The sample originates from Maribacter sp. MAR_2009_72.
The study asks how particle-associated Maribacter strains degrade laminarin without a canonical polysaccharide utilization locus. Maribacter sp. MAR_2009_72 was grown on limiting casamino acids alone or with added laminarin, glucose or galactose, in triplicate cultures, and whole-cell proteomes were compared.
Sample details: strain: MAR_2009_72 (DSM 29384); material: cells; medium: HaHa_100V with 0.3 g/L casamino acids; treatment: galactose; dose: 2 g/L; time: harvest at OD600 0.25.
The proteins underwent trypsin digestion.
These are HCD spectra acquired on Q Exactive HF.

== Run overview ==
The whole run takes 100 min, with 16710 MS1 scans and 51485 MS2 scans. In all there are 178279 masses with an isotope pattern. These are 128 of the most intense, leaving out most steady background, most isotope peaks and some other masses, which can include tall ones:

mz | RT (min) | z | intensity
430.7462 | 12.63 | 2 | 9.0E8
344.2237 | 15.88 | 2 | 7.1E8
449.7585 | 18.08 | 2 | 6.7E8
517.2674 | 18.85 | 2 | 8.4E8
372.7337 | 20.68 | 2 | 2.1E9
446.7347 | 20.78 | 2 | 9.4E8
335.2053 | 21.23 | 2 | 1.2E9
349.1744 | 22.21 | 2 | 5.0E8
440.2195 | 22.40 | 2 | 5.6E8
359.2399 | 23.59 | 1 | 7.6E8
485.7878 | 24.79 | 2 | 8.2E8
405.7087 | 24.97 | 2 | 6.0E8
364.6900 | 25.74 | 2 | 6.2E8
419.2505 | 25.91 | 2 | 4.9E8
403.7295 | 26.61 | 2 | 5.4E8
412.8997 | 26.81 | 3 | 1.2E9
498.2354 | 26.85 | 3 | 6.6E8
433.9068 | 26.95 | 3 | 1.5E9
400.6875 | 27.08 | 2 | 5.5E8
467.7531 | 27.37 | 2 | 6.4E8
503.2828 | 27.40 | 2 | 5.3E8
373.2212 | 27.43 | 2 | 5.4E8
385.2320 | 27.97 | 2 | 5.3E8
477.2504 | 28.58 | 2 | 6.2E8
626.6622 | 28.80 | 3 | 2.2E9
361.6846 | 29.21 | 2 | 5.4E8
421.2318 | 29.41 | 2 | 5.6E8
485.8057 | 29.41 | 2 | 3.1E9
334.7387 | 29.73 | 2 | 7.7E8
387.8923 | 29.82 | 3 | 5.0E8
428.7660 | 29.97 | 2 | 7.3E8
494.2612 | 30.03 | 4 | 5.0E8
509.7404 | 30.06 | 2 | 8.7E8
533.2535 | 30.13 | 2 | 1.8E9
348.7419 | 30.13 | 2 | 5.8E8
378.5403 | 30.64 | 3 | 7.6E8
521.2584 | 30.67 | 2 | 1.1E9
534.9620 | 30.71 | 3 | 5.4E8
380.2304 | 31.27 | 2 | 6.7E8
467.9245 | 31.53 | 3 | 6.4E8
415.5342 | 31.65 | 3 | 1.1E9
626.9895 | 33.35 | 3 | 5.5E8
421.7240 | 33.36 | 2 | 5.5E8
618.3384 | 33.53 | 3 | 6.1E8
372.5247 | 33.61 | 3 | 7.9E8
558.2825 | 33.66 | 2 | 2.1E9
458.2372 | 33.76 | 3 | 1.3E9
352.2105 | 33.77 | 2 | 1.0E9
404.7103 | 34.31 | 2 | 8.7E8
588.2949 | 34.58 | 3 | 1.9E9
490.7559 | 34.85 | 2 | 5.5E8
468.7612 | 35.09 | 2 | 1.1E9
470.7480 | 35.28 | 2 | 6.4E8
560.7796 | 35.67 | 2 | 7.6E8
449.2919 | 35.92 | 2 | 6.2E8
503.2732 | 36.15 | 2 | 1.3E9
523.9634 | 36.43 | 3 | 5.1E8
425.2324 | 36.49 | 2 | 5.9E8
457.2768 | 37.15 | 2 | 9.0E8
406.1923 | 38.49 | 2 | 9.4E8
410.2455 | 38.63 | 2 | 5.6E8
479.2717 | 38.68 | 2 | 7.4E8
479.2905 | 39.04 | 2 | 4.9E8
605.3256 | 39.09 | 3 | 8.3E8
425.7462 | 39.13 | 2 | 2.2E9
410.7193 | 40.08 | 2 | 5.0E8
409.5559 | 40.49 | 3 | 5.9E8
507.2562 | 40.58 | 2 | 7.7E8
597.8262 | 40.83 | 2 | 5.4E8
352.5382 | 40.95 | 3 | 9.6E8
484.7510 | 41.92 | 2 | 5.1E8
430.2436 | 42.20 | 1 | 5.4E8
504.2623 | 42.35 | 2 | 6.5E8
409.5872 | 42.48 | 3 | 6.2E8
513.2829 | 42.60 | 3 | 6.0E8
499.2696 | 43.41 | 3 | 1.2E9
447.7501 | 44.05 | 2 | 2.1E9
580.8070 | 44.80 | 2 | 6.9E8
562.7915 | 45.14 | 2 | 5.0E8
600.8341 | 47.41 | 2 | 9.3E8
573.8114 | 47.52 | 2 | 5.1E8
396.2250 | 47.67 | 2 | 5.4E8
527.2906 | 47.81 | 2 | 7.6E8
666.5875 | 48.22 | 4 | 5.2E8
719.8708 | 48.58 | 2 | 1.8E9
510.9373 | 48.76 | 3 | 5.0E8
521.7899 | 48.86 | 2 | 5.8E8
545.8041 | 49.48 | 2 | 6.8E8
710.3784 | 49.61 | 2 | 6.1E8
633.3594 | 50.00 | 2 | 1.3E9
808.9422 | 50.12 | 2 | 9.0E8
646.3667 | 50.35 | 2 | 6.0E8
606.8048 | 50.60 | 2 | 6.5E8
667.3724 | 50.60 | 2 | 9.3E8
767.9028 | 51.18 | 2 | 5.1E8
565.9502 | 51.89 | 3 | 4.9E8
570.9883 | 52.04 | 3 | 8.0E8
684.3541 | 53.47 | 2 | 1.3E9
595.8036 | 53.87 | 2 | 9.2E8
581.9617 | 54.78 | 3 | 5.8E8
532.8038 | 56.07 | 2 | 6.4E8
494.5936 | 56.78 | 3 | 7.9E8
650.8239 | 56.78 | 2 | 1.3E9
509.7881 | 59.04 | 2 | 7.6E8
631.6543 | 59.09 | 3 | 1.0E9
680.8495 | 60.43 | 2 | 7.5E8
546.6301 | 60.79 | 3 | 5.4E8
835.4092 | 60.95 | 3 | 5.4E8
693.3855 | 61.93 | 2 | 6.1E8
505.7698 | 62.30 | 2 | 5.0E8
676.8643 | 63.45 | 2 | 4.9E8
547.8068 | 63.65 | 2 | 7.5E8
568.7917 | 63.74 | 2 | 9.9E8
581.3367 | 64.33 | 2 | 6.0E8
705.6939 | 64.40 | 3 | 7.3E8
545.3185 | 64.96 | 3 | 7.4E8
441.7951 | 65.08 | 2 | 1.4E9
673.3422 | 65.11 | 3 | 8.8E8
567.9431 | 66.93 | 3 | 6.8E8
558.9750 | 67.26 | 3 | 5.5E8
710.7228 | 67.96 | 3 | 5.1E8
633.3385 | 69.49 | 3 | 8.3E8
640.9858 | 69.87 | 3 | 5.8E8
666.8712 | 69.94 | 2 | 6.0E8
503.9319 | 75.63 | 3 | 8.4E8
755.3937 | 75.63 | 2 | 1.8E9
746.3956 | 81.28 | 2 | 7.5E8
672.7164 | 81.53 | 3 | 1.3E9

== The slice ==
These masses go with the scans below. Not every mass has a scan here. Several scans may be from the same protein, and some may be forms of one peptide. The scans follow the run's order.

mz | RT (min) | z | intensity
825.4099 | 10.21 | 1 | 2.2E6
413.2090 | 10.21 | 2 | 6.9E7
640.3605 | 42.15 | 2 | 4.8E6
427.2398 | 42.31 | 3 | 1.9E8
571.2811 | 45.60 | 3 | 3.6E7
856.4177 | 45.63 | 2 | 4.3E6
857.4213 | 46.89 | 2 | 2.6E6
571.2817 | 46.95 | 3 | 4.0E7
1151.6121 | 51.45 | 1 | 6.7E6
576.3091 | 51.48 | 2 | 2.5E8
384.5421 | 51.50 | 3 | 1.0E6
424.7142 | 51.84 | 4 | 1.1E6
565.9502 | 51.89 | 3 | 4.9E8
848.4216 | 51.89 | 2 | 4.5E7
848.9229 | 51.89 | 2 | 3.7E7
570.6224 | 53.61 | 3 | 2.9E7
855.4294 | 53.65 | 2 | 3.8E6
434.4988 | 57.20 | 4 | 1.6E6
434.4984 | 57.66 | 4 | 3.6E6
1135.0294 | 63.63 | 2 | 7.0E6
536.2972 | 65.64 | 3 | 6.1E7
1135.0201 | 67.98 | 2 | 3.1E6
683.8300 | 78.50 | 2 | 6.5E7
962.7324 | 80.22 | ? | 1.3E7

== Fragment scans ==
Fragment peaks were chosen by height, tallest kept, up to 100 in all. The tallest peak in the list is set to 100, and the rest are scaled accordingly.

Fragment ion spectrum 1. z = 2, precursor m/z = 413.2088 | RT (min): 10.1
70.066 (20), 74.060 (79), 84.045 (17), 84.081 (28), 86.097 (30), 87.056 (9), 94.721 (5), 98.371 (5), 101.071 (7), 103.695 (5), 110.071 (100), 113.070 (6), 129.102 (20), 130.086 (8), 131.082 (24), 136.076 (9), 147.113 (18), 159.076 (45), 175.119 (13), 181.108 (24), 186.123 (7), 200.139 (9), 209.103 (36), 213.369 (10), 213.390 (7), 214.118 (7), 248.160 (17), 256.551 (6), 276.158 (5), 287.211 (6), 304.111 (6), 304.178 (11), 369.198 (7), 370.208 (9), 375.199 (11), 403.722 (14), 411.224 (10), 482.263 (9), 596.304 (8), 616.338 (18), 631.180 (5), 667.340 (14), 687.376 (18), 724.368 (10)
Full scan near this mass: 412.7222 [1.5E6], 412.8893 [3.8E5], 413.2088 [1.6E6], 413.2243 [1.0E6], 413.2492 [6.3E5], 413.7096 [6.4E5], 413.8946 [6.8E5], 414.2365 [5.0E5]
What each peak is: 147.113 y1, 248.160 y2, 411.224 y3, 482.263 y4, 596.304 y5, 667.340 y6, 724.368 y7, 159.076 b2, 129.102 y1-H2O, 130.086 y1-NH3, 74.060 a1, 131.082 a2, 84.081 immonium K-NH3, 87.056 immonium N, 136.076 immonium Y
Top candidate: TGANAYTK - 0.99
Protein: DUF2911 domain-containing protein (SAMN05192545_1618, A0ABY0UEU1, Maribacter dokdonensis)

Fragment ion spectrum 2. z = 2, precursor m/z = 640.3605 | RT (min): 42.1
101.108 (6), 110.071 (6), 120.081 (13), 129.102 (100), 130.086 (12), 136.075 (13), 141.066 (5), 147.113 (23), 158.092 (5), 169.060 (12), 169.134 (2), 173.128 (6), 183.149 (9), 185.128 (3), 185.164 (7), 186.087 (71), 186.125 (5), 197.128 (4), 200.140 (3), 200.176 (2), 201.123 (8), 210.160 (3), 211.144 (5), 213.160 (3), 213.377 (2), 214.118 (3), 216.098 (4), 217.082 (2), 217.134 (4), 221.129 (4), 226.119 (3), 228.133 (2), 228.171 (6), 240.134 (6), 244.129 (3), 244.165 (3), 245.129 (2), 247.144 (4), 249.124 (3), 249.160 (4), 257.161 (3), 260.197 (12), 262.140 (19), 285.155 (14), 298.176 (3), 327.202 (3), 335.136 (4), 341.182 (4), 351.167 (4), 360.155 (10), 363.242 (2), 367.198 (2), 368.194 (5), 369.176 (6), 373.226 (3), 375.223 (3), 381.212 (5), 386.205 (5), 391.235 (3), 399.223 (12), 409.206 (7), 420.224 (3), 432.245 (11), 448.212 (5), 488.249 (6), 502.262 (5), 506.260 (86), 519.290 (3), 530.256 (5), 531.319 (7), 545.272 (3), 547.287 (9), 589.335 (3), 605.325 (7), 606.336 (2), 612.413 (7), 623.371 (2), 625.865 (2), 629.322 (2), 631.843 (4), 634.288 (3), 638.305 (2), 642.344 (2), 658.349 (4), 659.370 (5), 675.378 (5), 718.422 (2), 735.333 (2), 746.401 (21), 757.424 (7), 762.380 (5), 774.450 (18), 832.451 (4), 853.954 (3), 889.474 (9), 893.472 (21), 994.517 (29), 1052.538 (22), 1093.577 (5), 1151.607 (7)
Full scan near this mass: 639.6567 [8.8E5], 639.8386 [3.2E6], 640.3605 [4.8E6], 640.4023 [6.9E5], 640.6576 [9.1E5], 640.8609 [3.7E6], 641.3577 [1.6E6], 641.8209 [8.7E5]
What each peak is: 147.113 y1, 262.140 y2, 409.206 y3, 506.260 y4, 605.325 y5, 718.422 y6, 832.451 y7, 889.474 y8, 1052.538 y9, 1151.607 y10, 228.171 b2, 391.235 b3, 675.378 b6, 774.450 b7, 129.102 y1-H2O, 130.086 y1-NH3, 244.129 y2-H2O, 488.249 y4-H2O, 210.160 b2-H2O, 211.144 b2-NH3, 373.226 b3-H2O, 545.272 b5-NH3, 658.349 b6-NH3, 757.424 b7-NH3, 101.108 a1, 200.176 a2, 363.242 a3, 631.843 prec-NH3(2+), 285.155 internal GNL, 327.202 internal NLV, 335.136 internal YGN, 360.155 internal PFD, 120.081 immonium F, 136.075 immonium Y
Top candidate: KVYGNLVPFDK - 0.90
Protein: DUF2911 domain-containing protein (SAMN05192545_1618, A0ABY0UEU1, Maribacter dokdonensis)

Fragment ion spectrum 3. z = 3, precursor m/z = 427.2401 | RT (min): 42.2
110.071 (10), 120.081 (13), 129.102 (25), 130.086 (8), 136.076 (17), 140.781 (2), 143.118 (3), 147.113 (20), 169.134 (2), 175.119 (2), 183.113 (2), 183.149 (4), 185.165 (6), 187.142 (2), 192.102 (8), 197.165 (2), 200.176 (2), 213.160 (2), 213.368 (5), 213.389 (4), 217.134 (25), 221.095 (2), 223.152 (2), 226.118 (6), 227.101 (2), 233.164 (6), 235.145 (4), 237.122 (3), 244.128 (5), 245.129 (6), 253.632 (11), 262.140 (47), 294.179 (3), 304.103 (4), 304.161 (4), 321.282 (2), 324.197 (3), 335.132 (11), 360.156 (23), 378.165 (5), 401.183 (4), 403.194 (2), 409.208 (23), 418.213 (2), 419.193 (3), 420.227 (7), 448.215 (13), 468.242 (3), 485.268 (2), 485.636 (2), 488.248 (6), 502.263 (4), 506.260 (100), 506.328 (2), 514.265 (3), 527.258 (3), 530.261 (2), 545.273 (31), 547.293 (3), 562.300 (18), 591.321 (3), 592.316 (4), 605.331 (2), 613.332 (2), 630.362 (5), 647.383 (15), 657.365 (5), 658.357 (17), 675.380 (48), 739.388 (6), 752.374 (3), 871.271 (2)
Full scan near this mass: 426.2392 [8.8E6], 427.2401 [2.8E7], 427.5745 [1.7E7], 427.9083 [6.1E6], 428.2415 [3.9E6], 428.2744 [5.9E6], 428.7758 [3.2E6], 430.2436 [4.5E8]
Same neutral mass as scan 2, at another charge and at about the same time. Recurring here: scan 2's b6, y1, y2, y3, y4 and y5.
What each peak is: 147.113 y1, 262.140 y2, 409.208 y3, 506.260 y4, 253.632 y4(2+), 605.331 y5, 562.300 b5, 675.380 b6, 129.102 y1-H2O, 130.086 y1-NH3, 244.128 y2-H2O, 488.248 y4-H2O, 545.273 b5-NH3, 657.365 b6-H2O, 658.357 b6-NH3, 200.176 a2, 647.383 a6, 185.165 internal LV-CO, 213.160 internal LV, 217.134 internal PF-CO, 245.129 internal PF, 335.132 internal YGN, 360.156 internal PFD, 448.215 internal YGNL, 120.081 immonium F, 136.076 immonium Y
Top candidate: KVYGNLVPFDK - 0.99
Protein: DUF2911 domain-containing protein (SAMN05192545_1618, A0ABY0UEU1, Maribacter dokdonensis)

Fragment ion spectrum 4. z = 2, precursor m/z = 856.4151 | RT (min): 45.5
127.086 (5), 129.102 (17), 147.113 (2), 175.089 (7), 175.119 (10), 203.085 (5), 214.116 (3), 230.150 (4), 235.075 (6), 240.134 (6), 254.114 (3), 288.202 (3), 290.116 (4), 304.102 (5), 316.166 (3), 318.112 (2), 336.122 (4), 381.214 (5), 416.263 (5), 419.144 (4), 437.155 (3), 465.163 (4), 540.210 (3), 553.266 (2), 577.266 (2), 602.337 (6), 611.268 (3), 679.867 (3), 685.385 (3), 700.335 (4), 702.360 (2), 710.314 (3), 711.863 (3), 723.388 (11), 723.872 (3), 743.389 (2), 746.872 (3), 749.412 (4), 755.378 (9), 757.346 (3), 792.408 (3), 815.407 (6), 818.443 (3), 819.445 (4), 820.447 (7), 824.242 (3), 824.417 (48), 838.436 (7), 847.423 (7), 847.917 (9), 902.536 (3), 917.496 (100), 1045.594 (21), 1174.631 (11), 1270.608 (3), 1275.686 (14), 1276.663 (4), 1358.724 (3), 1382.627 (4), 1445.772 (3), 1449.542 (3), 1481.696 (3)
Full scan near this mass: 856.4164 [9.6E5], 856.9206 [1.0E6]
What each peak is: 175.119 y1, 288.202 y2, 416.263 y3, 602.337 y4, 749.412 y5, 820.447 y6, 917.496 y7, 1045.594 y8, 1174.631 y9, 1275.686 y10, 711.863 y11(2+), 755.378 y12(2+), 203.085 b2, 290.116 b3, 437.155 b4, 1358.724 y11-CH4SO, 679.867 y11-CH4SO(2+), 746.872 y12-NH3(2+), 419.144 b4-H2O, 175.089 a2, 824.417 prec-CH4SO(2+), 847.423 prec-H2O(2+), 847.917 prec-NH3(2+), 235.075 internal SM(+15.99), 316.166 internal PAF, 318.112 internal SM(+15.99)T-H2O, 336.122 internal SM(+15.99)T, 465.163 internal SM(+15.99)TE, 743.389 internal PAFWQL
Top candidate: AMSM(+15.99)TEKPAFWQLR - 0.99
Protein: DUF2911 domain-containing protein (SAMN05192545_1618, A0ABY0UEU1, Maribacter dokdonensis)

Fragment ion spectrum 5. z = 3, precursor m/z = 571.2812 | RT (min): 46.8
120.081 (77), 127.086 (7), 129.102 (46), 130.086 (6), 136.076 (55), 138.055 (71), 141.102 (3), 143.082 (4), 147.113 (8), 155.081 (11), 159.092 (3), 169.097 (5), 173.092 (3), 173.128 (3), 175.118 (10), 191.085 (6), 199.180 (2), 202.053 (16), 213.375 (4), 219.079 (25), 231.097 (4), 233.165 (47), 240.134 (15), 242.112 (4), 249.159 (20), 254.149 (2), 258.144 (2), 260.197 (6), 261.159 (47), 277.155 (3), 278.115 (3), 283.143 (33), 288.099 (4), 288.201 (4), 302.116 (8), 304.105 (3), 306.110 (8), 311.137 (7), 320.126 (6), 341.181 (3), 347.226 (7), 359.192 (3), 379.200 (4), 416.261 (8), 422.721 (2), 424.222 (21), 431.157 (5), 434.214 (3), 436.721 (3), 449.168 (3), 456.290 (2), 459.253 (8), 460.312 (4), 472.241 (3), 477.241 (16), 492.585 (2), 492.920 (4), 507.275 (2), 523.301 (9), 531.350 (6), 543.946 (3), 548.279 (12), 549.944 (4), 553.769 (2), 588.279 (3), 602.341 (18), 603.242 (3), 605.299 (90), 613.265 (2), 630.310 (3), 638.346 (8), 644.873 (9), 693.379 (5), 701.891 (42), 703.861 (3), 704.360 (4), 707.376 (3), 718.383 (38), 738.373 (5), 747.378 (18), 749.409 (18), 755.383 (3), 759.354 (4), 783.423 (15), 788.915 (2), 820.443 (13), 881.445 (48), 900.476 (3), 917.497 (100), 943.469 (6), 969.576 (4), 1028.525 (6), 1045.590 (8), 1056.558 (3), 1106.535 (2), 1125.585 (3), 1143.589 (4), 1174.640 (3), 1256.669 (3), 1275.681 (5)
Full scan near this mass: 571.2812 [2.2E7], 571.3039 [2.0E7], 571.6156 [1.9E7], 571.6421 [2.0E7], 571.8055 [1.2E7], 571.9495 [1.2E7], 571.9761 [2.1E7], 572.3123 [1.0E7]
Same neutral mass as scan 4, in a different charge state. A modification may sit on another residue here, which would move the fragments between the two sites. The peaks in common include that scan's y3, y4, y5, y6, y7, y8, y9 and y10.
What each peak is: 175.118 y1, 288.201 y2, 416.261 y3, 602.341 y4, 749.409 y5, 820.443 y6, 917.497 y7, 459.253 y7(2+), 1045.590 y8, 523.301 y8(2+), 1174.640 y9, 1275.681 y10, 638.346 y10(2+), 703.861 y11(2+), 747.378 y12(2+), 219.079 b2, 306.110 b3, 900.476 y7-NH3, 738.373 y12-H2O(2+), 155.081 b2-CH4SO, 242.112 b3-CH4SO, 288.099 b3-H2O, 603.242 b6-CH4SO, 191.085 a2, 278.115 a3, 549.944 prec-CH4SO(3+), 302.116 internal SMT-H2O, 320.126 internal SMT, 341.181 internal TEK-H2O, 359.192 internal TEK, 449.168 internal SMTE, 120.081 immonium F, 159.092 immonium W, 704.360 y11(2+) iso1
Top candidate: AM(+15.99)SMTEKPAFWQLR - 0.99
Protein: DUF2911 domain-containing protein (SAMN05192545_1618, A0ABY0UEU1, Maribacter dokdonensis)
Likely also present: FYNYRPNNIALSLK (3+), giving 147.113 y1, 260.197 y2, 311.137 b2, 347.226 y3, 460.312 y4, 531.350 y5, 969.576 y9

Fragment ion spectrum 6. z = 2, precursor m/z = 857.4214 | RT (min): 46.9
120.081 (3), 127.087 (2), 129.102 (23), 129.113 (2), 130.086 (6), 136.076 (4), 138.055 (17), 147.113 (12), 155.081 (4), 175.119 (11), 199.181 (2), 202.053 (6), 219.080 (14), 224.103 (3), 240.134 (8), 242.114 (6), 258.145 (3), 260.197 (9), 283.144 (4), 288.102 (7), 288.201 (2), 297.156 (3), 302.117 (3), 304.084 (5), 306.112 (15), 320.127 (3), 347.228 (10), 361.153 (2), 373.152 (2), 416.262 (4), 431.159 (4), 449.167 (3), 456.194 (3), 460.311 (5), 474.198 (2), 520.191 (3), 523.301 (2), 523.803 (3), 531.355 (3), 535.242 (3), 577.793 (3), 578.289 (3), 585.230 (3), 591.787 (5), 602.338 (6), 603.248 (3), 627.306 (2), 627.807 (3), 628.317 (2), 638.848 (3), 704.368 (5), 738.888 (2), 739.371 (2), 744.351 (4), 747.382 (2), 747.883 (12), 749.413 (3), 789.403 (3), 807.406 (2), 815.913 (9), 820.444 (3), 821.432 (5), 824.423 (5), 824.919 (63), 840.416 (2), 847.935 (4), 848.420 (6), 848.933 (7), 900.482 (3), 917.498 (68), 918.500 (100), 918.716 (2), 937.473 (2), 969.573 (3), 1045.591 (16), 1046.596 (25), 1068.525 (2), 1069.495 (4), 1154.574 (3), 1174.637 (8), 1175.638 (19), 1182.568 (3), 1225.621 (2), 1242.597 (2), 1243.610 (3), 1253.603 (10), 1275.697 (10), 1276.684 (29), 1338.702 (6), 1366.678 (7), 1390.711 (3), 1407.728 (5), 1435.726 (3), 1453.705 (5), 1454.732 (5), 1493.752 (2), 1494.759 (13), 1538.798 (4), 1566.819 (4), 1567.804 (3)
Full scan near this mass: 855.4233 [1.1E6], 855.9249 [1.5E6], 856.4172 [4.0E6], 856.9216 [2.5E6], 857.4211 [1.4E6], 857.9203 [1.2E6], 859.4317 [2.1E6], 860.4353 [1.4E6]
What each peak is: 175.119 y1, 288.201 y2, 416.262 y3, 602.338 y4, 749.413 y5, 820.444 y6, 917.498 y7, 1045.591 y8, 523.301 y8(2+), 1174.637 y9, 1275.697 y10, 1493.752 y12, 747.382 y12(2+), 219.080 b2, 306.112 b3, 900.482 y7-NH3, 155.081 b2-CH4SO, 242.114 b3-CH4SO, 288.102 b3-H2O, 373.152 b4-CH4SO, 474.198 b5-CH4SO, 520.191 b5-H2O, 603.248 b6-CH4SO, 824.423 prec-CH4SO(2+), 302.117 internal SMT-H2O, 320.127 internal SMT, 449.167 internal SMTE, 120.081 immonium F, 129.113 immonium R, 523.803 y8(2+) iso1, 747.883 y12(2+) iso1, 824.919 prec-CH4SO(2+) iso1, 918.500 y7 iso1, 1046.596 y8 iso1, 1175.638 y9 iso1, 1494.759 y12 iso1
Top candidate: AM(+15.99)SMTEKPAFWQLR at M+2 - 0.99
Protein: DUF2911 domain-containing protein (SAMN05192545_1618, A0ABY0UEU1, Maribacter dokdonensis)

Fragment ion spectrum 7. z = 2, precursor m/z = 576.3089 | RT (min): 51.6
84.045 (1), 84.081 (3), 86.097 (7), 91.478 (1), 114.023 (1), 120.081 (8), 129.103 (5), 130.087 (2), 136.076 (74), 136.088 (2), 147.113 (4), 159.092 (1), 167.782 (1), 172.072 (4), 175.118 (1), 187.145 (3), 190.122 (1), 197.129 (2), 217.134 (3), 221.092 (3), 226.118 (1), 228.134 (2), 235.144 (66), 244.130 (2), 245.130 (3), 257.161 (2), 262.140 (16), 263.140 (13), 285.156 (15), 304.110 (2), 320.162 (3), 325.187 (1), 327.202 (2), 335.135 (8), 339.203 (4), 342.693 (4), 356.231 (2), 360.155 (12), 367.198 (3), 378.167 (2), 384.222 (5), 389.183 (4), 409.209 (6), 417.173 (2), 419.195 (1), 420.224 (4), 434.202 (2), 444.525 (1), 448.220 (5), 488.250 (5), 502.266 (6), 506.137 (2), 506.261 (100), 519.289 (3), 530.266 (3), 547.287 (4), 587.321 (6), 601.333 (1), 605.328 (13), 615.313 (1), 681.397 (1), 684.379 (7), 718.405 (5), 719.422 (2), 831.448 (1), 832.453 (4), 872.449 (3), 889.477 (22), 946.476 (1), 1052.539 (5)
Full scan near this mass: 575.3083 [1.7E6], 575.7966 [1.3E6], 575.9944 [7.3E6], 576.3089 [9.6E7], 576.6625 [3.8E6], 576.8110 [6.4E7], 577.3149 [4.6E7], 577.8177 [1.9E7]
Against scan 3, this peptide measures about 128.10 Da lighter. The peaks in common include scan 3's y1, y2, y3, y4 and y5. Moved by the same mass: that scan's b5 to 434.202 (b4 here), b6 to 547.287 (b5 here).
What each peak is: 147.113 y1, 262.140 y2, 409.209 y3, 506.261 y4, 605.328 y5, 718.405 y6, 832.453 y7, 889.477 y8, 1052.539 y9, 263.140 b2, 320.162 b3, 434.202 b4, 547.287 b5, 129.103 y1-H2O, 130.087 y1-NH3, 244.130 y2-H2O, 488.250 y4-H2O, 587.321 y5-H2O, 872.449 y8-NH3, 245.130 b2-H2O, 417.173 b4-NH3, 530.266 b5-NH3, 235.144 a2, 519.289 a5, 172.072 internal GN, 197.129 internal VP, 221.092 internal YG, 228.134 internal NL, 285.156 internal GNL, 327.202 internal NLV, 335.135 internal YGN, 360.155 internal PFD, 384.222 internal GNLV, 448.220 internal YGNL, 84.081 immonium K-NH3, 86.097 immonium L/I, 120.081 immonium F, 136.076 immonium Y
Top candidate: VYGNLVPFDK - 0.99
Protein: DUF2911 domain-containing protein (SAMN05192545_1618, A0ABY0UEU1, Maribacter dokdonensis)

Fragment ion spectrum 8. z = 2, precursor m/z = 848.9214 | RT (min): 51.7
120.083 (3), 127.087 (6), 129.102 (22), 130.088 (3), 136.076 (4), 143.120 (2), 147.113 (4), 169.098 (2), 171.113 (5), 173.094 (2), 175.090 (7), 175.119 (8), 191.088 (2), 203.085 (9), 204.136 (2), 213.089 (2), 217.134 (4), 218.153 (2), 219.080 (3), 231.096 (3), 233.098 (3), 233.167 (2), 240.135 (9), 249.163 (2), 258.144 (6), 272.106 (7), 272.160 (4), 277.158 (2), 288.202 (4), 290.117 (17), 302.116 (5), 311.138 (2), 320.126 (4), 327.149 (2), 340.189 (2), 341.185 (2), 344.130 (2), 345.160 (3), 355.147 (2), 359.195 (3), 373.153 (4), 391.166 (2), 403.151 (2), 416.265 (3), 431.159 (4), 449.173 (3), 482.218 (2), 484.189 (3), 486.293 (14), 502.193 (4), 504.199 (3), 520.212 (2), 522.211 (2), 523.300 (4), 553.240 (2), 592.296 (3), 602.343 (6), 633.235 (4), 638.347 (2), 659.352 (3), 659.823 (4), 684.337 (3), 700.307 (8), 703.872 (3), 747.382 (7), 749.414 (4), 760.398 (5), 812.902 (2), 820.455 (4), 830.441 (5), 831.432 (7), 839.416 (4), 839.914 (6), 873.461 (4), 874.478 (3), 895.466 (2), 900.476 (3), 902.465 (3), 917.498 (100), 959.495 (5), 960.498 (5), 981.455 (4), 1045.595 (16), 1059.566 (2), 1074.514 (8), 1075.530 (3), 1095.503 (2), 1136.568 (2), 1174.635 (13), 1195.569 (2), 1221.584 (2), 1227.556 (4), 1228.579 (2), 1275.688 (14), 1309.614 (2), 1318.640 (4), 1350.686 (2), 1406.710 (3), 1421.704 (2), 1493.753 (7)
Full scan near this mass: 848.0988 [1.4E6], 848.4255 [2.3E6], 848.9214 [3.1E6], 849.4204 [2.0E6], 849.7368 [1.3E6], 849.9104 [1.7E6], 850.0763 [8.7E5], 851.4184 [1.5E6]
What each peak is: 175.119 y1, 288.202 y2, 416.265 y3, 602.343 y4, 749.414 y5, 820.455 y6, 917.498 y7, 1045.595 y8, 523.300 y8(2+), 1174.635 y9, 1275.688 y10, 638.347 y10(2+), 1406.710 y11, 703.872 y11(2+), 1493.753 y12, 747.382 y12(2+), 812.902 y13(2+), 203.085 b2, 290.117 b3, 522.211 b5, 900.476 y7-NH3, 272.106 b3-H2O, 403.151 b4-H2O, 504.199 b5-H2O, 633.235 b6-H2O, 175.090 a2, 839.416 prec-H2O(2+), 839.914 prec-NH3(2+), 169.098 internal PA, 213.089 internal TE-H2O, 219.080 internal MS, 231.096 internal TE, 233.098 internal MT, 240.135 internal EK-H2O, 258.144 internal EK, 302.116 internal SMT-H2O, 320.126 internal SMT, 341.185 internal TEK-H2O, 359.195 internal TEK, 449.173 internal SMTE, 120.083 immonium F
Top candidate: AMSMTEKPAFWQLR at M+1 - 0.99
Protein: DUF2911 domain-containing protein (SAMN05192545_1618, A0ABY0UEU1, Maribacter dokdonensis)

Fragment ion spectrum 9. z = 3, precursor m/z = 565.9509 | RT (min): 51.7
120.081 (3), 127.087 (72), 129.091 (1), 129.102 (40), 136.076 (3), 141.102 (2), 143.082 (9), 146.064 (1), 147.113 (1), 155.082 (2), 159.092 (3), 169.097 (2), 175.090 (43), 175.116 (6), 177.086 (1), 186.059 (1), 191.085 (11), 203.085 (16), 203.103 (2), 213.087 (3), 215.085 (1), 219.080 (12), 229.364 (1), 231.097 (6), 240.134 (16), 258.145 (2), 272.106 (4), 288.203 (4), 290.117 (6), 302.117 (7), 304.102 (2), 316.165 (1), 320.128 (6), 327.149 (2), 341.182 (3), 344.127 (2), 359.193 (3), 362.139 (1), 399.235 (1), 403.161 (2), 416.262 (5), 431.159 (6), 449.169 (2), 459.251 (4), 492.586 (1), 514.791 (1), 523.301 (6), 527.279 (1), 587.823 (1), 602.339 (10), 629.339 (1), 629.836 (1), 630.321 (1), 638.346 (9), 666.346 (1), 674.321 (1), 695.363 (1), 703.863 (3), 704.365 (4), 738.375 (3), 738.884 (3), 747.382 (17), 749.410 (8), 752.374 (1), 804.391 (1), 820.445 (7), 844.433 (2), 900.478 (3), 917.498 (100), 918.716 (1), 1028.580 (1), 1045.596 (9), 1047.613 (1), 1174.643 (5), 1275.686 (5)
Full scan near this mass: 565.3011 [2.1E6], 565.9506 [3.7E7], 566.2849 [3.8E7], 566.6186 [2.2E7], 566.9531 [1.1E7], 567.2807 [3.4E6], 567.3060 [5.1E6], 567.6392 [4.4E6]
Relative to scan 4, the neutral mass is about 15.98 Da lighter. Shared peaks include that scan's y3, y4, y5, y6, y7, y8, y9 and y10. Shifted by that mass, divided by the ion's charge: scan 4's y11(2+) to 703.863, y12(2+) to 747.382.
What each peak is: 175.116 y1, 288.203 y2, 416.262 y3, 602.339 y4, 749.410 y5, 820.445 y6, 917.498 y7, 459.251 y7(2+), 1045.596 y8, 523.301 y8(2+), 1174.643 y9, 587.823 y9(2+), 1275.686 y10, 638.346 y10(2+), 703.863 y11(2+), 747.382 y12(2+), 203.085 b2, 290.117 b3, 399.235 y3-NH3, 900.478 y7-NH3, 514.791 y8-NH3(2+), 629.339 y10-H2O(2+), 629.836 y10-NH3(2+), 738.375 y12-H2O(2+), 804.391 y13-NH3(2+), 272.106 b3-H2O, 175.090 a2, 141.102 internal PA-CO, 169.097 internal PA, 191.085 internal MS-CO, 203.103 internal TE-CO, 213.087 internal TE-H2O, 219.080 internal MS, 231.097 internal TE, 240.134 internal EK-H2O, 258.145 internal EK, 302.117 internal SMT-H2O, 316.165 internal PAF, 320.128 internal SMT, 341.182 internal TEK-H2O, 344.127 internal MTE-H2O, 359.193 internal TEK, 362.139 internal MTE, 449.169 internal SMTE, 120.081 immonium F, 159.092 immonium W, 704.365 y11(2+) iso1
Top candidate: AMSMTEKPAFWQLR - 0.99
Protein: DUF2911 domain-containing protein (SAMN05192545_1618, A0ABY0UEU1, Maribacter dokdonensis)

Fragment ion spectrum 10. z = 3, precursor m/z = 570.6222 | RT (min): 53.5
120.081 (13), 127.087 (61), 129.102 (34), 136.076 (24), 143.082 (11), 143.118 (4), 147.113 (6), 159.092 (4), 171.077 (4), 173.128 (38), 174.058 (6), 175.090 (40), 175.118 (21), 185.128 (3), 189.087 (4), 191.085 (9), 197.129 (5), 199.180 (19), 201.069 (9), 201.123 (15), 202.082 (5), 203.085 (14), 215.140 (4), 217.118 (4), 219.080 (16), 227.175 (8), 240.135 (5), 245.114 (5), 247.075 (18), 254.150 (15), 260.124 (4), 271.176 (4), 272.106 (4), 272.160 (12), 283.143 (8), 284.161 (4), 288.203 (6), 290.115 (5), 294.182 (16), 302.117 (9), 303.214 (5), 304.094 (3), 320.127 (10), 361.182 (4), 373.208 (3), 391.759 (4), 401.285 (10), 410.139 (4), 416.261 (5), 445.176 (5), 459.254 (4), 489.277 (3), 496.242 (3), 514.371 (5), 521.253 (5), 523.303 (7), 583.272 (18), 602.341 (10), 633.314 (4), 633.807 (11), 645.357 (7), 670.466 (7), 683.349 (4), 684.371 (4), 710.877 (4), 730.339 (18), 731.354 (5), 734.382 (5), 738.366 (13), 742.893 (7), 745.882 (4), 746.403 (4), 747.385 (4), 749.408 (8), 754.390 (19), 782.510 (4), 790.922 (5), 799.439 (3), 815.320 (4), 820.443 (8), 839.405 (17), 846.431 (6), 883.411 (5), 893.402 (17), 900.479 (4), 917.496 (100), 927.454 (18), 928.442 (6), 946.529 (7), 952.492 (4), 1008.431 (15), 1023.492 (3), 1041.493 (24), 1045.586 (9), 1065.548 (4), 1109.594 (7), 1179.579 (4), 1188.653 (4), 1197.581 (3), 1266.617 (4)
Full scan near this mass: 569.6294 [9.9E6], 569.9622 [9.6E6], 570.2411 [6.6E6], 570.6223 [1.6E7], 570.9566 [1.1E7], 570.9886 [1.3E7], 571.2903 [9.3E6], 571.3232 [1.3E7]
Against scan 9, this peptide measures about 14.01 Da heavier. The peaks in common include that scan's y3, y4, y5, y6, y7, y7(2+), y8 and y8(2+). Moved by the same mass, divided by the ion's charge: that scan's y9 to 1188.653, y10(2+) to 645.357, y11(2+) to 710.877, y12(2+) to 754.390.
What each peak is: 175.118 y1, 288.203 y2, 416.261 y3, 602.341 y4, 749.408 y5, 820.443 y6, 917.496 y7, 459.254 y7(2+), 1045.586 y8, 523.303 y8(2+), 1188.653 y9, 645.357 y10(2+), 710.877 y11(2+), 754.390 y12(2+), 203.085 b2, 290.115 b3, 271.176 y2-NH3, 900.479 y7-NH3, 745.882 y12-NH3(2+), 272.106 b3-H2O, 175.090 a2, 302.117 internal SMT-H2O, 320.127 internal SMT, 373.208 internal TE(+14.02)K, 120.081 immonium F, 159.092 immonium W
Top candidate: AMSMTE(+14.02)KPAFWQLR - 0.90
Protein: DUF2911 domain-containing protein (SAMN05192545_1618, A0ABY0UEU1, Maribacter dokdonensis)

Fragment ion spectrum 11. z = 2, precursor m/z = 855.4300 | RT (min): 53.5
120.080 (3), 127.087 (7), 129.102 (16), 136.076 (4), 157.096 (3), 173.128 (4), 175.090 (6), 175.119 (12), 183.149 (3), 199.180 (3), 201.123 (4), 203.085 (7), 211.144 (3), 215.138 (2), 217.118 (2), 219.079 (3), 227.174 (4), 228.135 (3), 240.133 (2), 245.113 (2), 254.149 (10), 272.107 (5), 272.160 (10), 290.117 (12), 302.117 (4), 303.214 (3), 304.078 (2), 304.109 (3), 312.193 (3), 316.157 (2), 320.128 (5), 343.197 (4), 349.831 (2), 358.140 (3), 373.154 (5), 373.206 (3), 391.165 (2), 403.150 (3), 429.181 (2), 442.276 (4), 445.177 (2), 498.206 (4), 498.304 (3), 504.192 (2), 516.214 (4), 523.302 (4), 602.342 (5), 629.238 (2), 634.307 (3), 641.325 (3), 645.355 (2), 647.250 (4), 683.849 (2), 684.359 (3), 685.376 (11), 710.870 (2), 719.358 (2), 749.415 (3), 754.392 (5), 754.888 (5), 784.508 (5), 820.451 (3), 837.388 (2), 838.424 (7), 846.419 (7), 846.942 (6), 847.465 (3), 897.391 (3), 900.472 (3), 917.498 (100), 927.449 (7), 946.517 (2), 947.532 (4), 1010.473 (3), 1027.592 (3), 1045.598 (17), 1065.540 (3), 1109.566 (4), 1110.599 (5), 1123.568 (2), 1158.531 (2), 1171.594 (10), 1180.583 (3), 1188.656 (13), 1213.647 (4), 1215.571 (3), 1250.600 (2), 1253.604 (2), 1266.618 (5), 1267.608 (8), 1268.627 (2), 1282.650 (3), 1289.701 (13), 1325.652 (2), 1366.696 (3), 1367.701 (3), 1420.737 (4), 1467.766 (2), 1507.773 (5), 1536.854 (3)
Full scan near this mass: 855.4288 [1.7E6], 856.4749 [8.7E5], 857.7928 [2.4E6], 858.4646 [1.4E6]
The same neutral mass as scan 10, at another charge and at about the same time. The peaks in common include scan 10's y6, y7, y8, y8(2+), y9, y10(2+), y11(2+) and y12(2+).
What each peak is: 175.119 y1, 602.342 y4, 749.415 y5, 820.451 y6, 917.498 y7, 1045.598 y8, 523.302 y8(2+), 1188.656 y9, 1289.701 y10, 645.355 y10(2+), 1420.737 y11, 710.870 y11(2+), 1507.773 y12, 754.392 y12(2+), 203.085 b2, 290.117 b3, 900.472 y7-NH3, 272.107 b3-H2O, 403.150 b4-H2O, 504.192 b5-H2O, 647.250 b6-H2O, 175.090 a2, 846.419 prec-H2O(2+), 217.118 internal TE(+14.02)-CO, 219.079 internal MS, 245.113 internal TE(+14.02), 254.149 internal E(+14.02)K-H2O, 272.160 internal E(+14.02)K, 302.117 internal SMT-H2O, 320.128 internal SMT, 373.206 internal TE(+14.02)K, 120.080 immonium F, 754.888 y12(2+) iso1
Top candidate: AMSMTE(+14.02)KPAFWQLR - 0.90
Protein: DUF2911 domain-containing protein (SAMN05192545_1618, A0ABY0UEU1, Maribacter dokdonensis)

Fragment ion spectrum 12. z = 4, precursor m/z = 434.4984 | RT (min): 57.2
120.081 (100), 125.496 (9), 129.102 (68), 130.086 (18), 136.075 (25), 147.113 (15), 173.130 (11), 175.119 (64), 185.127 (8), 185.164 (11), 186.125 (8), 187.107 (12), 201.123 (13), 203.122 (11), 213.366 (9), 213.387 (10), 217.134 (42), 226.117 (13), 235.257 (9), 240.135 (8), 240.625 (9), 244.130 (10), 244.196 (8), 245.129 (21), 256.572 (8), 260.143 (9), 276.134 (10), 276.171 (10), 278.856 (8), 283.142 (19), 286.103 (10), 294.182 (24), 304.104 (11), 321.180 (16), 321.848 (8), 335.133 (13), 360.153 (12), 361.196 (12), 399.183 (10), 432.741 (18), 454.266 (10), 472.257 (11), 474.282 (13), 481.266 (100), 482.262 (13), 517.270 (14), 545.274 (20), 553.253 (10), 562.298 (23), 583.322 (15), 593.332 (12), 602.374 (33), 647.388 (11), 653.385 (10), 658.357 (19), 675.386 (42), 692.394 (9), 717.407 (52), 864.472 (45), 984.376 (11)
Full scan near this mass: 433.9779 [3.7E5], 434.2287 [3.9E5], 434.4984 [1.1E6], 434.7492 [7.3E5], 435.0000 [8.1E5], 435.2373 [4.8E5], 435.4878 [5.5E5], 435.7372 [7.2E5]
Compared with scan 2, the neutral mass is about 455.26 Da heavier. The peaks in common include that scan's b6. Shifted by that mass: scan 2's y1 to 602.374 (y4 here), y2 to 717.407 (y5 here), y3 to 864.472 (y6 here).
What each peak is: 175.119 y1, 361.196 y2, 474.282 y3, 602.374 y4, 717.407 y5, 864.472 y6, 432.741 y6(2+), 481.266 y7(2+), 321.180 y7(3+), 562.298 b5, 675.386 b6, 472.257 y7-H2O(2+), 545.274 b5-NH3, 658.357 b6-NH3, 647.388 a6, 217.134 internal PF-CO, 244.130 internal DK, 245.129 internal PF, 335.133 internal YGN, 360.153 internal PFD, 120.081 immonium F, 136.075 immonium Y
Top candidate: KVYGNLVPFDKLWR - 0.99
Protein: DUF2911 domain-containing protein (SAMN05192545_1618, A0ABY0UEU1, Maribacter dokdonensis)

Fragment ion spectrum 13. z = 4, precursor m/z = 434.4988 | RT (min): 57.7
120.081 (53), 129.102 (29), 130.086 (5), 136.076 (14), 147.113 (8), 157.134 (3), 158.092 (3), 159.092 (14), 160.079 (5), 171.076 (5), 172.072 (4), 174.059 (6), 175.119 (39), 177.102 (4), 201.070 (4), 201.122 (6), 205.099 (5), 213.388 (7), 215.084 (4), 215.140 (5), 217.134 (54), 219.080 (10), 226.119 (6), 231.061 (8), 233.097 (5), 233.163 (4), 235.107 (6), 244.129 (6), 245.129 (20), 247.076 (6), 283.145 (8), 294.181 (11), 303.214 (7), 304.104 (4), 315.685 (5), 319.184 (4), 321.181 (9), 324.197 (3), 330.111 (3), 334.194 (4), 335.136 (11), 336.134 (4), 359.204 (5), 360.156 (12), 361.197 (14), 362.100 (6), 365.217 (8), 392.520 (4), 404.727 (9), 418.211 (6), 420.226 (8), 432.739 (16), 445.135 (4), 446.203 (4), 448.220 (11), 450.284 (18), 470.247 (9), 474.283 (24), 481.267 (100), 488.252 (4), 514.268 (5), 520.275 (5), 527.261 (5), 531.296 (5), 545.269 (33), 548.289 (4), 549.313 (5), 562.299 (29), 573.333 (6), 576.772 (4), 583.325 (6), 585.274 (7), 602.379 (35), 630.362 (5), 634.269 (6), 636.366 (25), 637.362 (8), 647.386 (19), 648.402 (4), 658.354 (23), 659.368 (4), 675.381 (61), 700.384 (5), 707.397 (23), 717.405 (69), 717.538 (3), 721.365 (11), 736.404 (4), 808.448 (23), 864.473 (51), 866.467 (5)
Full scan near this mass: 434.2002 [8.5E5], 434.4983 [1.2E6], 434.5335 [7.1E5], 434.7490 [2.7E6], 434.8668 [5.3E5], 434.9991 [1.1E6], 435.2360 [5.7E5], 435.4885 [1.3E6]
The same precursor as scan 12. Recurring here: scan 12's y2, y3, y4, y5, y6, y6(2+), y7(2+) and y7(3+).
What each peak is: 175.119 y1, 361.197 y2, 474.283 y3, 602.379 y4, 717.405 y5, 359.204 y5(2+), 864.473 y6, 432.739 y6(2+), 481.267 y7(2+), 321.181 y7(3+), 562.299 b5, 675.381 b6, 158.092 y1-NH3, 700.384 y5-NH3, 545.269 b5-NH3, 658.354 b6-NH3, 647.386 a6, 172.072 internal GN, 217.134 internal PF-CO, 244.129 internal DK, 245.129 internal PF, 335.136 internal YGN, 360.156 internal PFD, 448.220 internal YGNL, 488.252 internal PFDK, 120.081 immonium F, 136.076 immonium Y, 159.092 immonium W
Top candidate: KVYGNLVPFDKLWR - 0.99
Protein: DUF2911 domain-containing protein (SAMN05192545_1618, A0ABY0UEU1, Maribacter dokdonensis)

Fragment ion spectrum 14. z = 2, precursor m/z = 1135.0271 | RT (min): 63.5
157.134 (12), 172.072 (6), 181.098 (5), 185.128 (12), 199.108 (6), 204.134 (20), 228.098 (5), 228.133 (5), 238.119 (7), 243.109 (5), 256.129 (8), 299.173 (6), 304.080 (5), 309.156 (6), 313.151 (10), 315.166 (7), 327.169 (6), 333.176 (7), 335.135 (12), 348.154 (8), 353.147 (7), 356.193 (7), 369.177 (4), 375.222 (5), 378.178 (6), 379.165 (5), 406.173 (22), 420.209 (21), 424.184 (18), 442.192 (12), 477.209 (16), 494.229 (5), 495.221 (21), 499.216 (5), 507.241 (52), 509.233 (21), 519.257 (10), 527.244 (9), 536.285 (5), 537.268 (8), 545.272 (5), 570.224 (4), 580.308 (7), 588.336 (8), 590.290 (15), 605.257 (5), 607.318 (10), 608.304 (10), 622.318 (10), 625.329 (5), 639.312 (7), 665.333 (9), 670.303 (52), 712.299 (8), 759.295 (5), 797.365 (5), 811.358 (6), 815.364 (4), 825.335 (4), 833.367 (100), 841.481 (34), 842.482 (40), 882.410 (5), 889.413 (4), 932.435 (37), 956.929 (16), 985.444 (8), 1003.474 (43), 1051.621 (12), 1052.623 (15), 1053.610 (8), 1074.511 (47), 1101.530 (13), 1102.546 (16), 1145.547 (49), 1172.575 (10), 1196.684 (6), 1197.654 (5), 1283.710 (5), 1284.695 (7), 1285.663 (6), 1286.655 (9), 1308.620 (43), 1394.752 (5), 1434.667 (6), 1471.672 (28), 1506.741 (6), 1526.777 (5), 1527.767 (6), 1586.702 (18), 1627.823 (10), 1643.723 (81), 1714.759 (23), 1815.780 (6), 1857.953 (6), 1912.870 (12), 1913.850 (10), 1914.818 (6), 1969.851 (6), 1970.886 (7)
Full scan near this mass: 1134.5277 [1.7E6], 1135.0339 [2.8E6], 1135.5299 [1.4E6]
What each peak is: 204.134 y2, 333.176 y3, 420.209 y4, 507.241 y5, 670.303 y6, 833.367 y7, 932.435 y8, 1003.474 y9, 1074.511 y10, 1145.547 y11, 1308.620 y12, 1471.672 y13, 1586.702 y14, 228.133 b2, 315.166 y3-H2O, 815.364 y7-H2O, 536.285 b6-H2O, 537.268 b6-NH3, 172.072 internal NG, 181.098 internal PT-H2O, 199.108 internal PT, 238.119 internal GPT-H2O, 256.129 internal GPT, 327.169 internal GPTA
Top candidate: LNGPTAEDYYAAAVYYSSEGK - 0.99
Protein: DUF2911 domain-containing protein (SAMN05192545_1618, A0ABY0UEU1, Maribacter dokdonensis)

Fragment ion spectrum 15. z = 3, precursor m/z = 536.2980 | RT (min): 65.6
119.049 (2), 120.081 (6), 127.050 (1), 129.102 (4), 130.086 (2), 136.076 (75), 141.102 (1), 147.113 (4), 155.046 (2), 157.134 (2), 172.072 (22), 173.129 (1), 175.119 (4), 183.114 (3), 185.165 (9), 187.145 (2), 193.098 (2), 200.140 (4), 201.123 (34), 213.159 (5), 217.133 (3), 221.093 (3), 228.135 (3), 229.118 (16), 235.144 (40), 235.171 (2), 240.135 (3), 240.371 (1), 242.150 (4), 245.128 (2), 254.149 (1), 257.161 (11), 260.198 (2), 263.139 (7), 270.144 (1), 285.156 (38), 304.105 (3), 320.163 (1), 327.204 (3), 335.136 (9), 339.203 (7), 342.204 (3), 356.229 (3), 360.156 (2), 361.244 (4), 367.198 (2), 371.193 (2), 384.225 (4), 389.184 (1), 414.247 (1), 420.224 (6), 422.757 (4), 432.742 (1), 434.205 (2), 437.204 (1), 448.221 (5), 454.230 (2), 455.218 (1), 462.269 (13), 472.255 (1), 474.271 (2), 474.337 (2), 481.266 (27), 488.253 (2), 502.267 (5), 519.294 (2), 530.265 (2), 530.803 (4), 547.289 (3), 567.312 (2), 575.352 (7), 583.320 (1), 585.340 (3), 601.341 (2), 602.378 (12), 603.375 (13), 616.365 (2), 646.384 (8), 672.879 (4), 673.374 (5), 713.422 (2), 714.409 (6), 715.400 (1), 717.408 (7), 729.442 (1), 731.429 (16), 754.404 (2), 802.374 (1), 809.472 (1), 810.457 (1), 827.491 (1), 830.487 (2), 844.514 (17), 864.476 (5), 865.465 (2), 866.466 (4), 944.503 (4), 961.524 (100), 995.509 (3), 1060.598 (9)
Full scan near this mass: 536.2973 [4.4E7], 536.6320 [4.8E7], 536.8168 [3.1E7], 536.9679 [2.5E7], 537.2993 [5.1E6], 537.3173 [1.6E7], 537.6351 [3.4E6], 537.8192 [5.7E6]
Compared with scan 12, this peptide measures about 128.09 Da lighter. The peaks in common include that scan's y1, y4, y5, y6, y6(2+) and y7(2+). Moved by the same mass: scan 12's b5 to 434.205 (b4 here), b6 to 547.289 (b5 here).
What each peak is: 175.119 y1, 602.378 y4, 717.408 y5, 864.476 y6, 432.742 y6(2+), 961.524 y7, 481.266 y7(2+), 1060.598 y8, 530.803 y8(2+), 672.879 y11(2+), 754.404 y12(2+), 263.139 b2, 320.163 b3, 434.205 b4, 547.289 b5, 567.312 b10(2+), 944.503 y7-NH3, 245.128 b2-H2O, 530.265 b5-NH3, 235.144 a2, 519.294 a5, 172.072 internal GN, 185.165 internal LV-CO, 193.098 internal YG-CO, 200.140 internal NL-CO, 213.159 internal LV, 221.093 internal YG, 228.135 internal NL, 285.156 internal GNL, 327.204 internal NLV, 335.136 internal YGN, 360.156 internal PFD, 384.225 internal GNLV, 448.221 internal YGNL, 488.253 internal PFDK, 120.081 immonium F, 136.076 immonium Y, 673.374 y11(2+) iso1
Top candidate: VYGNLVPFDKLWR - 0.99
Protein: DUF2911 domain-containing protein (SAMN05192545_1618, A0ABY0UEU1, Maribacter dokdonensis)

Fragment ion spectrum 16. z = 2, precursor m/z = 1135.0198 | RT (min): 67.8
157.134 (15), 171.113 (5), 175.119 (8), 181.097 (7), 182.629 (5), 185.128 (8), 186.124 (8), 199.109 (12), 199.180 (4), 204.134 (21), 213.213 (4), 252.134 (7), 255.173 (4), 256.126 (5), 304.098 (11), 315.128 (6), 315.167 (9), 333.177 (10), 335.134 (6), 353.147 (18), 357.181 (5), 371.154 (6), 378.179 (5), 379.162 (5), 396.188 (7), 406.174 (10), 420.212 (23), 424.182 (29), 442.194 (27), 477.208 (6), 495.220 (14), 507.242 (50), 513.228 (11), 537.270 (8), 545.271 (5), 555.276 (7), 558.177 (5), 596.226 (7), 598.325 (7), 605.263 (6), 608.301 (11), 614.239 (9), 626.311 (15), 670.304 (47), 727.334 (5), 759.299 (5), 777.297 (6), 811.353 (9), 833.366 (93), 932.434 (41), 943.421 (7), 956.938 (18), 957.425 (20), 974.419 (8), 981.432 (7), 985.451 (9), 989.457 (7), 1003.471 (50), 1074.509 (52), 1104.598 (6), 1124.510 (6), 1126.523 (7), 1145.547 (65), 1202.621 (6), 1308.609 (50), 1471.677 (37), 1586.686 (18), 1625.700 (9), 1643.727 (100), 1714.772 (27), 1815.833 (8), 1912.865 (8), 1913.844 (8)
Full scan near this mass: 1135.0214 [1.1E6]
The same precursor as scan 14, but 4 min later. Shared peaks include scan 14's y7, y8, y9, y10, y11, y12, y13 and y14.
What each peak is: 204.134 y2, 333.177 y3, 420.212 y4, 507.242 y5, 670.304 y6, 833.366 y7, 932.434 y8, 1003.471 y9, 1074.509 y10, 1145.547 y11, 1308.609 y12, 1471.677 y13, 1586.686 y14, 186.124 y2-H2O, 315.167 y3-H2O, 727.334 y13-H2O(2+), 537.270 b6-NH3, 943.421 b9-H2O, 171.113 internal AV, 181.097 internal PT-H2O, 199.109 internal PT
Top candidate: LNGPTAEDYYAAAVYYSSEGK - 0.99
Protein: DUF2911 domain-containing protein (SAMN05192545_1618, A0ABY0UEU1, Maribacter dokdonensis)

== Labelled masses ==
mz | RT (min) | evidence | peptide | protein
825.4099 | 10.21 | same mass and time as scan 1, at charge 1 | TGANAYTK | DUF2911 domain-containing protein (A0ABY0UEU1)
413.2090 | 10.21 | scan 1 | TGANAYTK | DUF2911 domain-containing protein (A0ABY0UEU1)
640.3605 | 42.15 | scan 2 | KVYGNLVPFDK | DUF2911 domain-containing protein (A0ABY0UEU1)
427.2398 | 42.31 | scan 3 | KVYGNLVPFDK | DUF2911 domain-containing protein (A0ABY0UEU1)
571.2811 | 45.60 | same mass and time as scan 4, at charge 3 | AMSM(+15.99)TEKPAFWQLR | DUF2911 domain-containing protein (A0ABY0UEU1)
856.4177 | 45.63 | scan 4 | AMSM(+15.99)TEKPAFWQLR | DUF2911 domain-containing protein (A0ABY0UEU1)
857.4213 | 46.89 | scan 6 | AM(+15.99)SMTEKPAFWQLR at M+2 | DUF2911 domain-containing protein (A0ABY0UEU1)
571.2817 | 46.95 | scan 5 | AM(+15.99)SMTEKPAFWQLR | DUF2911 domain-containing protein (A0ABY0UEU1)
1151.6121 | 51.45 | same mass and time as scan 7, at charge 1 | VYGNLVPFDK | DUF2911 domain-containing protein (A0ABY0UEU1)
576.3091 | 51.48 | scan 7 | VYGNLVPFDK | DUF2911 domain-containing protein (A0ABY0UEU1)
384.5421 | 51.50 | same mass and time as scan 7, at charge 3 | VYGNLVPFDK | DUF2911 domain-containing protein (A0ABY0UEU1)
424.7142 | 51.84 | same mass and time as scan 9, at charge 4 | AMSMTEKPAFWQLR | DUF2911 domain-containing protein (A0ABY0UEU1)
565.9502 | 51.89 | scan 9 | AMSMTEKPAFWQLR | DUF2911 domain-containing protein (A0ABY0UEU1)
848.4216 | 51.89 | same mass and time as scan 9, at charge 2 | AMSMTEKPAFWQLR | DUF2911 domain-containing protein (A0ABY0UEU1)
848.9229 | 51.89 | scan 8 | AMSMTEKPAFWQLR at M+1 | DUF2911 domain-containing protein (A0ABY0UEU1)
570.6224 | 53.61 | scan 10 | AMSMTE(+14.02)KPAFWQLR | DUF2911 domain-containing protein (A0ABY0UEU1)
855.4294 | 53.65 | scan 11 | AMSMTE(+14.02)KPAFWQLR | DUF2911 domain-containing protein (A0ABY0UEU1)
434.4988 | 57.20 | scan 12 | KVYGNLVPFDKLWR | DUF2911 domain-containing protein (A0ABY0UEU1)
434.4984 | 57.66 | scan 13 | KVYGNLVPFDKLWR | DUF2911 domain-containing protein (A0ABY0UEU1)
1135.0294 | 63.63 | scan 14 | LNGPTAEDYYAAAVYYSSEGK | DUF2911 domain-containing protein (A0ABY0UEU1)
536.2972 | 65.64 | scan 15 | VYGNLVPFDKLWR | DUF2911 domain-containing protein (A0ABY0UEU1)
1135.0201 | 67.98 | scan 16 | LNGPTAEDYYAAAVYYSSEGK | DUF2911 domain-containing protein (A0ABY0UEU1)
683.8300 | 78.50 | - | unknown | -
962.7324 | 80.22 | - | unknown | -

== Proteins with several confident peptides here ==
- Scans 1, 2, 3, 4, 5, 6, 7, 8, 9, 10, 11, 12, 13, 14, 15 and 16: 7 peptides of DUF2911 domain-containing protein (SAMN05192545_1618, A0ABY0UEU1, Maribacter dokdonensis). These scans cover residues 54-75, 188-208 and 220-233 of its 281 residues.